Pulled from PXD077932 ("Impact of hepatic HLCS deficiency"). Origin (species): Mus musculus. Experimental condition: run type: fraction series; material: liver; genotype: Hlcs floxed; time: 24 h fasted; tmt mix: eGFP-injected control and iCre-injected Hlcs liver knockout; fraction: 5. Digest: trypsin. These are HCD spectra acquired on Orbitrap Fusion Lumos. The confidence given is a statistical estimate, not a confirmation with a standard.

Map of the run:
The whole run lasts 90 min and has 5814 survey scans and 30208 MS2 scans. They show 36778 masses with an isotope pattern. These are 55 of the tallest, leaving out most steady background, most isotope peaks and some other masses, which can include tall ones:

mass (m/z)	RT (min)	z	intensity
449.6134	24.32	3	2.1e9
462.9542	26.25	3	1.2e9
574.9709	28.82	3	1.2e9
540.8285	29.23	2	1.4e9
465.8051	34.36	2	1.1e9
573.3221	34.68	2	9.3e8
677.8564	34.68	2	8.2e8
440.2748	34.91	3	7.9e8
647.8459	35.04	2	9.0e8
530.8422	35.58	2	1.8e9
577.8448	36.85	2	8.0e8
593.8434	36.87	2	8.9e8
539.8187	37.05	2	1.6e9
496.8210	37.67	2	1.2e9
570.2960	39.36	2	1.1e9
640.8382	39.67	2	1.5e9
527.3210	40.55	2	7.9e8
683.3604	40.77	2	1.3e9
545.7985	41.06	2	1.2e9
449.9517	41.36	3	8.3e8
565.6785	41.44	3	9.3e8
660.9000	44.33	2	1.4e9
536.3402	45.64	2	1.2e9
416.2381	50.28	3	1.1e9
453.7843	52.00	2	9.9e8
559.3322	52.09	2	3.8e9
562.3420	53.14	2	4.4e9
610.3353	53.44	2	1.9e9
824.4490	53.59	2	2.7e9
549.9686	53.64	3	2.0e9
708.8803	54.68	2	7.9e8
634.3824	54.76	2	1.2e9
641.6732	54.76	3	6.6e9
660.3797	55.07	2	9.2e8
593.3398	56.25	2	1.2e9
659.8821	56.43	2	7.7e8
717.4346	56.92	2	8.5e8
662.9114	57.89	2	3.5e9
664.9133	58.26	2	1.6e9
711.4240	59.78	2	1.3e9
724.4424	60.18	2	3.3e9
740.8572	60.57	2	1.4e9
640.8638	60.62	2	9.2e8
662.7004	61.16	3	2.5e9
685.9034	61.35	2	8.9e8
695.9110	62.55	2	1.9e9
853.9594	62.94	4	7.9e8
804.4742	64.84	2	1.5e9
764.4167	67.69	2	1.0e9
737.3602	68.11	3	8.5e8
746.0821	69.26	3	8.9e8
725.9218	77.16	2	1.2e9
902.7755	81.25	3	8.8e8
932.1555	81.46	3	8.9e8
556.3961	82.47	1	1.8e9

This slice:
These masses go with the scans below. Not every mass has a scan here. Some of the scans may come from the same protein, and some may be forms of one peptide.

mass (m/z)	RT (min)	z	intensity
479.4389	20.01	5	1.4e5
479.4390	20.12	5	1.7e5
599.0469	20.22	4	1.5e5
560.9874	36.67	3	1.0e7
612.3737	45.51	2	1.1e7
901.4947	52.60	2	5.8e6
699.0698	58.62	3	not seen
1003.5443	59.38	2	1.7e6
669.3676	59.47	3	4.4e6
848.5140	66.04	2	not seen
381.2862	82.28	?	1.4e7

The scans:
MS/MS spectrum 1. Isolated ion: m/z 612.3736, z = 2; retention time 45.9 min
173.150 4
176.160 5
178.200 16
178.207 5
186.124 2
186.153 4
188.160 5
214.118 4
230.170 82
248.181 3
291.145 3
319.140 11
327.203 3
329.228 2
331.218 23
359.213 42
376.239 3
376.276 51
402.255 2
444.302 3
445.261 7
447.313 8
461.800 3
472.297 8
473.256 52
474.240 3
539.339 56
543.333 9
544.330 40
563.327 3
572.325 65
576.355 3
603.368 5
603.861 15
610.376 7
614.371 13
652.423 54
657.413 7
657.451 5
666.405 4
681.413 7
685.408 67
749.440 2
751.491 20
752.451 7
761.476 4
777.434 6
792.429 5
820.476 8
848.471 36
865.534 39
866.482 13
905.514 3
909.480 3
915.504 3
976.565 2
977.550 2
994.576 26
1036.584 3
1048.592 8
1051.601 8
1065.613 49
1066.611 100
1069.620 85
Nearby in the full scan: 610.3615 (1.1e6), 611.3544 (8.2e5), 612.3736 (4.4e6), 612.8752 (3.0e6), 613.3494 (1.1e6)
Explained peaks: y1 +K[TMT6plex] at 376.276, y2 +A at 447.313, y3 +Y at 610.376, y4 +A at 681.413, y5 +A at 752.451, y6 +L at 865.534, b1 +[TMT6plex]-E at 359.213, b2 +L at 472.297, b3 +A at 543.333, b4 +A at 614.371, b5 +Y at 777.434, b6 +A at 848.471, a1 at 331.218, a2 at 444.302, a5 at 749.440, a6 at 820.476, p-H2O 2+ at 603.368, p-NH3 2+ at 603.861, intact tag at 230.170
Possible sequences:
* [TMT6plex]-ELAAYAK[TMT6plex] 99%
Protein: Phosphatidylcholine translocator ABCB4 (Abcb4, P21440)

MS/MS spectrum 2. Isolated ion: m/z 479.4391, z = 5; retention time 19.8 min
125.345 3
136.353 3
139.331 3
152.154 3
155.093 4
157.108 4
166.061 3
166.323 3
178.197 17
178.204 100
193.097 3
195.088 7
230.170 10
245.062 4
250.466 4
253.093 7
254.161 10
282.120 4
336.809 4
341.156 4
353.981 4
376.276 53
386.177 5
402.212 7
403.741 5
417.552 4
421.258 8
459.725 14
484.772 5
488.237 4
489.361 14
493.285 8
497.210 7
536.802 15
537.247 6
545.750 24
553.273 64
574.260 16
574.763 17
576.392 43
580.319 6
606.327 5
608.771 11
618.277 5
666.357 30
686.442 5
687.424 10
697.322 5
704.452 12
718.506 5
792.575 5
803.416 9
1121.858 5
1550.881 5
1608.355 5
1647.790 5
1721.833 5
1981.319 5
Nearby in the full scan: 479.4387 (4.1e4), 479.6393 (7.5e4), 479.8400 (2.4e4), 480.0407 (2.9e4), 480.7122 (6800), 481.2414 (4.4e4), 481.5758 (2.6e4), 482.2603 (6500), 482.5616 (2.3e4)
Explained peaks: y1 +K[TMT6plex] at 376.276, y2 +L at 489.361, y3 +S at 576.392, y4 +Q at 704.452, y5 2+ +H at 421.258, y7 2+ +SG at 493.285, y8 2+ +S at 536.802, y9 2+ +S at 580.319, b2 +RP at 254.161, b5 +PSD at 553.273, b6 +I at 666.357, b7 +H at 803.416, b7 2+ at 402.212, b8 2+ +D at 459.725, b9 2+ +G at 488.237, b10 2+ +D at 545.750, b11 2+ +G at 574.260, y4-H2O at 686.442, y4-NH3 at 687.424, y7-NH3 2+ at 484.772, b12-H2O 2+ at 608.771, int(GH) at 195.088, int(HD) at 253.093, int(SGH) at 282.120, intact tag at 230.170, b11 2+ 13C at 574.763
Possible sequences:
* RPPSDIHDGDGSSSSGHQSLK[TMT6plex] 99%
Protein: Regulator of G-protein signaling 10 (Rgs10, Q9CQE5)

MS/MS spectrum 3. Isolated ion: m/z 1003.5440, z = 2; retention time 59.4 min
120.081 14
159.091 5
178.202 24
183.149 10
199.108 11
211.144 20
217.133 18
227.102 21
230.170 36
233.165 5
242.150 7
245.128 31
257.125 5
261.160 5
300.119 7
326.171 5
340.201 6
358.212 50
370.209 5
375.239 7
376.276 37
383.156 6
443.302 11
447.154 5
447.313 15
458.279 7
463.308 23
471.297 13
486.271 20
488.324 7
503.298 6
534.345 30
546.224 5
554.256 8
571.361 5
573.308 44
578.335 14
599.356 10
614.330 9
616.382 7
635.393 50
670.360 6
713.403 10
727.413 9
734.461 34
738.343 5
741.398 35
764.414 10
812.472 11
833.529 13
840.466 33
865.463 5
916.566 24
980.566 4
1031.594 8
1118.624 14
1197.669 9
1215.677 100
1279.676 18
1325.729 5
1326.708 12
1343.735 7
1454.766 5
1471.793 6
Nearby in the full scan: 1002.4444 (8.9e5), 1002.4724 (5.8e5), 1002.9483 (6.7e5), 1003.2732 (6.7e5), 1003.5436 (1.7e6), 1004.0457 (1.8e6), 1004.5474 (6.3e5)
Explained peaks: y1 +K[TMT6plex] at 376.276, y2 +A at 447.313, y3 +S at 534.345, y4 +T at 635.393, y5 +V at 734.461, y6 +V at 833.529, y7 +M[Oxidation] at 980.566, y10 +PSD at 1279.676, b2 +LP at 211.144, b3 +F at 358.212, b4 +L at 471.297, b5 +Q at 599.356, b6 +Q at 727.413, y7-CH4SO at 916.566, y8-CH4SO at 1031.594, y9-CH4SO at 1118.624, y10-CH4SO at 1215.677, y11-CH4SO at 1343.735, y12-CH4SO at 1471.793, b3-H2O at 340.201, a2 at 183.149, a4 at 443.302, a5 at 571.361, int(PSD) at 300.119, int(LQQ) at 370.209, int(PSDM[Oxidation]) at 447.154, int(PFLQ) at 486.271, int(PSDM[Oxidation]V) at 546.224, int(PFLQQ) at 614.330, imm. F at 120.081, intact tag at 230.170
Possible sequences:
* LPFLQQPSDM[Oxidation]VVTSAK[TMT6plex] 99%
Protein: Perilipin-5 (Plin5, Q8BVZ1)

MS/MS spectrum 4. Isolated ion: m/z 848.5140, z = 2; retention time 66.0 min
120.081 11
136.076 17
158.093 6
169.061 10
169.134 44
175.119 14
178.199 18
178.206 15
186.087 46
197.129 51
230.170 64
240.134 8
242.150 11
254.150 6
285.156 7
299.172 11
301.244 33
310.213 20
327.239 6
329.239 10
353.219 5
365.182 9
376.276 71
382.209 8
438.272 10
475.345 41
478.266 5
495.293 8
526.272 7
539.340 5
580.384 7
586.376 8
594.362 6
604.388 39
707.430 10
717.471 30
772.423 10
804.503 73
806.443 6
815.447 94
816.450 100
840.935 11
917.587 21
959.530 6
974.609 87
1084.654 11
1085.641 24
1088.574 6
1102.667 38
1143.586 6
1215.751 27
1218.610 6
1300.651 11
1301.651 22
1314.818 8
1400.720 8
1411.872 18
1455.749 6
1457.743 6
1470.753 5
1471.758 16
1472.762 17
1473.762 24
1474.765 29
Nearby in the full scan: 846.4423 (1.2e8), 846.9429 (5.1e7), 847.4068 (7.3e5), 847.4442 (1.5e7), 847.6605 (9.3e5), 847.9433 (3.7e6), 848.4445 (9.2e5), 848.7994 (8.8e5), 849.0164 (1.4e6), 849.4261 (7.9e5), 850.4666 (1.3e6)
Explained peaks: y1 +K[TMT6plex] at 376.276, y2 +V at 475.345, y3 +E at 604.388, y4 +L at 717.471, y5 +S at 804.503, y6 +L at 917.587, y7 +G at 974.609, y8 +Q at 1102.667, y9 +L at 1215.751, y10 +V at 1314.818, y11 +P at 1411.872, b2 +AN at 186.087, b3 +V at 285.156, b4 +P at 382.209, b6 +VL at 594.362, y3-H2O at 586.376, y8-H2O at 1084.654, y8-NH3 at 1085.641, b2-NH3 at 169.061, b4-NH3 at 365.182, a2 at 158.093, int(VP-CO) at 169.134, int(VP) at 197.129, int(LQ) at 242.150, int(LQG) at 299.172, int(PVL) at 310.213, int(PVLQ) at 438.272, int(PVLQG) at 495.293, intact tag at 230.170
Possible sequences:
* ANVPVLQGLSLEVK[TMT6plex] 99%
Protein: Phosphatidylcholine translocator ABCB4 (Abcb4, P21440)

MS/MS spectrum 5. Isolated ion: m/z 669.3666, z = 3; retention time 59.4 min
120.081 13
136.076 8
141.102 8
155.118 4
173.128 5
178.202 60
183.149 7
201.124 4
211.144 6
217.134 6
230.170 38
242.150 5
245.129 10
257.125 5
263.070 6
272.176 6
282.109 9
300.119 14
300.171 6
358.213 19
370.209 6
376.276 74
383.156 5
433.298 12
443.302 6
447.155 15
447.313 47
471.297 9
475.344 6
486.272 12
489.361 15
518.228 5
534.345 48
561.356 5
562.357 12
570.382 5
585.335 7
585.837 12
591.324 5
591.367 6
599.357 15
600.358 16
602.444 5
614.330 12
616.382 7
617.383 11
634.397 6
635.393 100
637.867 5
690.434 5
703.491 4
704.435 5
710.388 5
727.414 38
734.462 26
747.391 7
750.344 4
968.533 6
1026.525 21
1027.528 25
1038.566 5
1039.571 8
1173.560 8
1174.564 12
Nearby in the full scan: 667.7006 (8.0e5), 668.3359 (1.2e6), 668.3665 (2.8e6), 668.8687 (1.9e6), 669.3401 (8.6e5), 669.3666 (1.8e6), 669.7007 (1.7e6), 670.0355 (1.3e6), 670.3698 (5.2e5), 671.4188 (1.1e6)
Same neutral mass as scan 3, in a different charge state and at about the same time. Shared peaks include scan 3's b4, b5, b6, y1, y2, y3, y4 and y5.
Explained peaks: y1 +K[TMT6plex] at 376.276, y2 +A at 447.313, y3 +S at 534.345, y4 +T at 635.393, y5 +V at 734.462, b2 +LP at 211.144, b3 +F at 358.213, b4 +L at 471.297, b5 +Q at 599.357, b6 +Q at 727.414, b9 +PSD at 1026.525, b10 +M[Oxidation] at 1173.560, y4-H2O at 617.383, b6-NH3 at 710.388, a2 at 183.149, a4 at 443.302, int(VT-CO) at 173.128, int(VT) at 201.124, int(PF-CO) at 217.134, int(LQ) at 242.150, int(PF) at 245.129, int(QQ) at 257.125, int(DM[Oxidation]) at 263.070, int(PSD-H2O) at 282.109, int(PSD) at 300.119, int(LQQ) at 370.209, int(PSDM[Oxidation]) at 447.155, int(PFLQ) at 486.272, int(PFLQQ) at 614.330, imm. F at 120.081, intact tag at 230.170, b9 13C at 1027.528
Possible sequences:
* LPFLQQPSDM[Oxidation]VVTSAK[TMT6plex] 98%
Protein: Perilipin-5 (Plin5, Q8BVZ1)

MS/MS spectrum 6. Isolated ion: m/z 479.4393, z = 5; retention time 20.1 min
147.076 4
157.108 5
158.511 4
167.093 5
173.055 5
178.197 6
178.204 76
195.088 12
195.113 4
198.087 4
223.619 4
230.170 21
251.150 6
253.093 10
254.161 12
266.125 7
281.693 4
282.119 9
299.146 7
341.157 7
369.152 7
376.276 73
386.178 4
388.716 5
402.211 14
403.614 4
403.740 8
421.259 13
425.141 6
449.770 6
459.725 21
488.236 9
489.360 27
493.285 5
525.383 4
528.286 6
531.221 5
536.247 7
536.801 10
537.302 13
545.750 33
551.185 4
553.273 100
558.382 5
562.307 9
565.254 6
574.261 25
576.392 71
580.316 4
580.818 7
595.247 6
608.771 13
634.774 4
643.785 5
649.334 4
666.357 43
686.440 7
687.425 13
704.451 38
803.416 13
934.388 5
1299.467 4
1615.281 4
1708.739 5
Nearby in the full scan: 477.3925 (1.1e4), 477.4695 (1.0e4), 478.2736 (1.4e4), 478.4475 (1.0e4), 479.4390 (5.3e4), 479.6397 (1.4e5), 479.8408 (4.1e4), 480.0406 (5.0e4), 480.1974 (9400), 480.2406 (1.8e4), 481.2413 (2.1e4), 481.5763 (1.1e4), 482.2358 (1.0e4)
The same precursor as scan 2 and at about the same time. Shared peaks include scan 2's y1, y2, y3, y4, y5 2+, y7 2+, y8 2+ and y9 2+.
Explained peaks: y1 +K[TMT6plex] at 376.276, y2 +L at 489.360, y3 +S at 576.392, y4 +Q at 704.451, y5 2+ +H at 421.259, y6 2+ +G at 449.770, y7 2+ +S at 493.285, y8 2+ +S at 536.801, y9 2+ +S at 580.316, b2 +RP at 254.161, b5 +PSD at 553.273, b6 +I at 666.357, b7 +H at 803.416, b7 2+ at 402.211, b8 2+ +D at 459.725, b9 2+ +G at 488.236, b10 2+ +D at 545.750, b11 2+ +G at 574.261, y3-H2O at 558.382, y4-H2O at 686.440, y4-NH3 at 687.425, y8-NH3 2+ at 528.286, b5-NH3 at 536.247, b6-NH3 at 649.334, b11-H2O 2+ at 565.254, b12-H2O 2+ at 608.771, int(GH-CO) at 167.093, int(DG) at 173.055, int(GH) at 195.088, int(PP) at 195.113, int(IH) at 251.150, int(HD) at 253.093, int(HQ) at 266.125, int(SGH) at 282.119, int(SSGH) at 369.152, int(HDGD) at 425.141, intact tag at 230.170, y8 2+ 13C at 537.302
Possible sequences:
* RPPSDIHDGDGSSSSGHQSLK[TMT6plex] 99%
Protein: Regulator of G-protein signaling 10 (Rgs10, Q9CQE5)

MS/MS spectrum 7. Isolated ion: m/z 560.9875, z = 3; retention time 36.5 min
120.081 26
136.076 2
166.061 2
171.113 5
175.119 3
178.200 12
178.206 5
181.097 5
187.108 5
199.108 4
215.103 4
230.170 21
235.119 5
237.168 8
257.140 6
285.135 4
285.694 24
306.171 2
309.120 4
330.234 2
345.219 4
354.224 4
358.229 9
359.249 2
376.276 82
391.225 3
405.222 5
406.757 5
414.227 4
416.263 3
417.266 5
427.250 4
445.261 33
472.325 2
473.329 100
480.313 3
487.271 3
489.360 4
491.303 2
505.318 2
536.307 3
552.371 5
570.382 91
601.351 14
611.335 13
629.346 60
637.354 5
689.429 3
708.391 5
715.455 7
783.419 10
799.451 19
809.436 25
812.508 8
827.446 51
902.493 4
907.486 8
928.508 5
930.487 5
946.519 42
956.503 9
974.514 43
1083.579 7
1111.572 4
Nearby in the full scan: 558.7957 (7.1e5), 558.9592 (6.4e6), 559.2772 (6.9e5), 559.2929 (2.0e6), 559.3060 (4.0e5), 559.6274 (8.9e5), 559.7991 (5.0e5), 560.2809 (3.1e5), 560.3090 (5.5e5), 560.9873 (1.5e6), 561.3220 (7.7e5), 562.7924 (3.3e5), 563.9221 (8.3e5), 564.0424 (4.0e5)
Explained peaks: y1 +K[TMT6plex] at 376.276, y2 +P at 473.329, y2 2+ at 237.168, y3 +P at 570.382, y3 2+ at 285.694, y4 2+ +H at 354.224, b2 +[TMT6plex]-GA at 358.229, b3 +S at 445.261, b5 +PS at 629.346, b7 +PT at 827.446, b8 +F at 974.514, b9 +H at 1111.572, y1-NH3 at 359.249, y3-H2O at 552.371, y4-H2O at 689.429, b3-H2O at 427.250, b5-H2O at 611.335, b6-H2O at 708.391, b7-H2O at 809.436, b8-H2O at 956.503, a2 at 330.234, a3 at 417.266, a5 at 601.351, a7 at 799.451, a8 at 946.519, a9 at 1083.579, int(PT-CO) at 171.113, int(PT-H2O) at 181.097, int(PT) at 199.108, int(HP) at 235.119, int(FH-CO) at 257.140, int(FH) at 285.135, imm. F at 120.081, intact tag at 230.170
Possible sequences:
* [TMT6plex]-GASPSPTFHPPK[TMT6plex] 99%
Protein: Perilipin-5 (Plin5, Q8BVZ1)

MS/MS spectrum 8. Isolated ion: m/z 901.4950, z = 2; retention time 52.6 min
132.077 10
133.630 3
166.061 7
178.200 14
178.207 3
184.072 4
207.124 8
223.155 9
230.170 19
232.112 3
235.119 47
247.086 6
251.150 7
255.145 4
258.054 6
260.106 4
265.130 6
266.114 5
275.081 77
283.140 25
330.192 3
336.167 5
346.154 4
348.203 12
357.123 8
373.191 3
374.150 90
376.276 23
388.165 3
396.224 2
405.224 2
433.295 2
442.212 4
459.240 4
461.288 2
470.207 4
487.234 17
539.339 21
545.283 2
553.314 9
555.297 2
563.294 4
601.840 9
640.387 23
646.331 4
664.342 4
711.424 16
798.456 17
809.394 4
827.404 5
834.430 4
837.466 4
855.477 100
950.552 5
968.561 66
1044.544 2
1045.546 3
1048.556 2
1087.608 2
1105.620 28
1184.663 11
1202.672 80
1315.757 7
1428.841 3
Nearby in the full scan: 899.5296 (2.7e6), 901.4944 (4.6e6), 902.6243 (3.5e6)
Explained peaks: y1 +K[TMT6plex] at 376.276, y2 +Y at 539.339, y3 +T at 640.387, y4 +A at 711.424, y5 +S at 798.456, y6 +G at 855.477, y7 +I at 968.561, y8 +H at 1105.620, y8 2+ at 553.314, y9 +P at 1202.672, y9 2+ at 601.840, y10 +L at 1315.757, y11 +I at 1428.841, b2 +NC[Carbamidomethyl] at 275.081, b3 +V at 374.150, b4 +I at 487.234, b7 +LPH at 834.430, y6-H2O at 837.466, y7-H2O at 950.552, y8-H2O at 1087.608, y9-H2O at 1184.663, b2-NH3 at 258.054, b3-NH3 at 357.123, b4-NH3 at 470.207, a2 at 247.086, a3 at 346.154, a4 at 459.240, int(PH-CO) at 207.124, int(HI-CO) at 223.155, int(C[Carbamidomethyl]V-CO) at 232.112, int(PH) at 235.119, int(HI) at 251.150, int(C[Carbamidomethyl]V) at 260.106, int(LPH) at 348.203, int(C[Carbamidomethyl]VI) at 373.191, int(PHIG) at 405.224, int(ILPH) at 461.288, int(PHIGSA) at 563.294, intact tag at 230.170
Possible sequences:
* NC[Carbamidomethyl]VILPHIGSATYK[TMT6plex] 99%
Protein: Glyoxylate reductase/hydroxypyruvate reductase (Grhpr, Q91Z53)

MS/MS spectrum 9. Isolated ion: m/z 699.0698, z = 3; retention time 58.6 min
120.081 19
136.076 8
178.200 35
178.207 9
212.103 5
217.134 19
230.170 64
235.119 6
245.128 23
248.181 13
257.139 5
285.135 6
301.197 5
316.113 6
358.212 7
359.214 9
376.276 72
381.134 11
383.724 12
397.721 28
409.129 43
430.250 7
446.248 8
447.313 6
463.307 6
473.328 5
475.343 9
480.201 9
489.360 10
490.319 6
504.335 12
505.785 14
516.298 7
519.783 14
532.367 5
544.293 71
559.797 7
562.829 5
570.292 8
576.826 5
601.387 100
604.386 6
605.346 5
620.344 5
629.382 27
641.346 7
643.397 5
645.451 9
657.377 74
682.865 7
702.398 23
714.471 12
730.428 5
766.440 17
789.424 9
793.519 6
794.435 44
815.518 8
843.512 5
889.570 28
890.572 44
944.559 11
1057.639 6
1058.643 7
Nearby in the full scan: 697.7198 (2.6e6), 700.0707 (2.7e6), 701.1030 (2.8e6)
Explained peaks: y1 +K[TMT6plex] at 376.276, y2 +Q at 504.335, y3 +P at 601.387, y3 2+ at 301.197, y4 +L at 714.471, y5 +T at 815.518, y6 +E at 944.559, y7 +I at 1057.639, b1 +[TMT6plex]-E at 359.214, b2 +A at 430.250, b3 +N at 544.293, b4 +I at 657.377, b5 +H at 794.435, b5 2+ at 397.721, b6 2+ +P at 446.248, b7 2+ +F at 519.783, a3 at 516.298, a4 at 629.382, a5 at 766.440, int(PF-CO) at 217.134, int(HP) at 235.119, int(PF) at 245.128, int(PFI) at 358.212, imm. F at 120.081, intact tag at 230.170, y7 13C at 1058.643
Possible sequences:
* [TMT6plex]-EANIHPFIETLPQK[TMT6plex] 99%
Protein: Phosphatidylcholine translocator ABCB4 (Abcb4, P21440)

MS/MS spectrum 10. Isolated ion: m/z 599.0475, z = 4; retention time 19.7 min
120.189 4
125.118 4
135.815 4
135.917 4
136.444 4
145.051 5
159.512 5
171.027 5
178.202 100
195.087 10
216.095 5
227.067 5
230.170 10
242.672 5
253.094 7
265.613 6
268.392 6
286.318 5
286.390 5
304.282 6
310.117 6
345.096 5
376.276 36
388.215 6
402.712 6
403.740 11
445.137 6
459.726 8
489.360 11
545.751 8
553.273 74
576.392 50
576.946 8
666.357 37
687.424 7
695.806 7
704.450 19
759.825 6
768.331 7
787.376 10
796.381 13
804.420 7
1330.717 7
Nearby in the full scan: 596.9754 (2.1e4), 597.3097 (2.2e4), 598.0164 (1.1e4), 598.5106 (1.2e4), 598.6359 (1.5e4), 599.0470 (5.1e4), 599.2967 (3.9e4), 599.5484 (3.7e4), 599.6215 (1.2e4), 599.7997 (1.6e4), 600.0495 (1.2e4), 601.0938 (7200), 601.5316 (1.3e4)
The same neutral mass as scan 6, at another charge and at about the same time. The peaks in common include scan 6's b5, b6, b8 2+, b10 2+, y1, y2, y3 and y4.
Explained peaks: y1 +K[TMT6plex] at 376.276, y2 +L at 489.360, y3 +S at 576.392, y4 +Q at 704.450, b5 at 553.273, b6 +I at 666.357, b8 2+ +HD at 459.726, b10 2+ +GD at 545.751, y4-NH3 at 687.424, y14-NH3 2+ at 787.376, b14-H2O 2+ at 695.806, int(GH) at 195.087, int(HD) at 253.094, int(HDG) at 310.117, intact tag at 230.170
Possible sequences:
* RPPSDIHDGDGSSSSGHQSLK[TMT6plex] 90%
Protein: Regulator of G-protein signaling 10 (Rgs10, Q9CQE5)

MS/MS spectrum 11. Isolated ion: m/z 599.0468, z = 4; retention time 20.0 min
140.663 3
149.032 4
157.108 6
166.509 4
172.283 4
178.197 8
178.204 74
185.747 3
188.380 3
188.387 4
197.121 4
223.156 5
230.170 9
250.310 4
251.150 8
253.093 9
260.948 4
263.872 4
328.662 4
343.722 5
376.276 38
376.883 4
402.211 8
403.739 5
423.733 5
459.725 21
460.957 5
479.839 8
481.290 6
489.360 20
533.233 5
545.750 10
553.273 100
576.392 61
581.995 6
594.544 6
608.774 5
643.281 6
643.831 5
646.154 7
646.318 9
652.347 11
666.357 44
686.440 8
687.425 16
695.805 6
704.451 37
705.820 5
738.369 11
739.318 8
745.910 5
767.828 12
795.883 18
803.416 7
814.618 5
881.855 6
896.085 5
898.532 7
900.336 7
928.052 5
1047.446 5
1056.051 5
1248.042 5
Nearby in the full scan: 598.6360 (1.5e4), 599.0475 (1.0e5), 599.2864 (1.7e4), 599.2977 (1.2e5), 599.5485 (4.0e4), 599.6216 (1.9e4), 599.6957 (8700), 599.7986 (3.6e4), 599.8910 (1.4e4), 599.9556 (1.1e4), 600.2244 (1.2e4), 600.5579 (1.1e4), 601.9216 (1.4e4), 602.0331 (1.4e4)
The same neutral mass as scan 2, at another charge and at about the same time. The peaks in common include that scan's b7, b7 2+, b8 2+, b10 2+, y1, y2, y3 and y4.
Explained peaks: y1 +K[TMT6plex] at 376.276, y2 +L at 489.360, y3 +S at 576.392, y4 +Q at 704.451, y6 +GH at 898.532, y11 2+ at 652.347, y13 2+ +GD at 738.369, y14 2+ +D at 795.883, b5 at 553.273, b6 +I at 666.357, b7 +H at 803.416, b7 2+ at 402.211, b8 2+ +D at 459.725, b10 2+ +GD at 545.750, y4-H2O at 686.440, y4-NH3 at 687.425, y4-H2O 2+ at 343.722, y11-NH3 2+ at 643.831, b12-H2O 2+ at 608.774, b14-H2O 2+ at 695.805, b15-H2O 2+ at 739.318, b16-H2O 2+ at 767.828, p-H2O 4+ at 594.544, int(IH-CO) at 223.156, int(IH) at 251.150, int(HD) at 253.093, intact tag at 230.170
Possible sequences:
* RPPSDIHDGDGSSSSGHQSLK[TMT6plex] 99%
Protein: Regulator of G-protein signaling 10 (Rgs10, Q9CQE5)

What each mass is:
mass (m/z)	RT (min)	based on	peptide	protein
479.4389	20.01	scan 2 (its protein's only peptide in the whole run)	RPPSDIHDGDGSSSSGHQSLK[TMT6plex]	Rgs10 (rests on one peptide)
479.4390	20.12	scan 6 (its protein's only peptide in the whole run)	RPPSDIHDGDGSSSSGHQSLK[TMT6plex]	Rgs10 (rests on one peptide)
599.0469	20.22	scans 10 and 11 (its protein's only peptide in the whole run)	RPPSDIHDGDGSSSSGHQSLK[TMT6plex]	Rgs10 (rests on one peptide)
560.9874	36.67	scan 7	[TMT6plex]-GASPSPTFHPPK[TMT6plex]	Plin5
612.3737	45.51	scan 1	[TMT6plex]-ELAAYAK[TMT6plex]	Abcb4
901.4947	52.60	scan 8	NC[Carbamidomethyl]VILPHIGSATYK[TMT6plex]	Grhpr
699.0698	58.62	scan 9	[TMT6plex]-EANIHPFIETLPQK[TMT6plex]	Abcb4
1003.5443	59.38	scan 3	LPFLQQPSDM[Oxidation]VVTSAK[TMT6plex]	Plin5
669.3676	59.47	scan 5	LPFLQQPSDM[Oxidation]VVTSAK[TMT6plex]	Plin5
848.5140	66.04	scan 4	ANVPVLQGLSLEVK[TMT6plex]	Abcb4
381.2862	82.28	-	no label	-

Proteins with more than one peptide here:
- Scans 1, 4 and 9: 3 peptides of Phosphatidylcholine translocator ABCB4 (Abcb4, P21440). These scans cover residues 242-248, 1044-1057 and 1147-1160 of its 1276 residues.
- Scans 3, 5 and 7: 2 peptides of Perilipin-5 (Plin5, Q8BVZ1). These scans cover residues 119-134 and 262-273 of its 463 residues.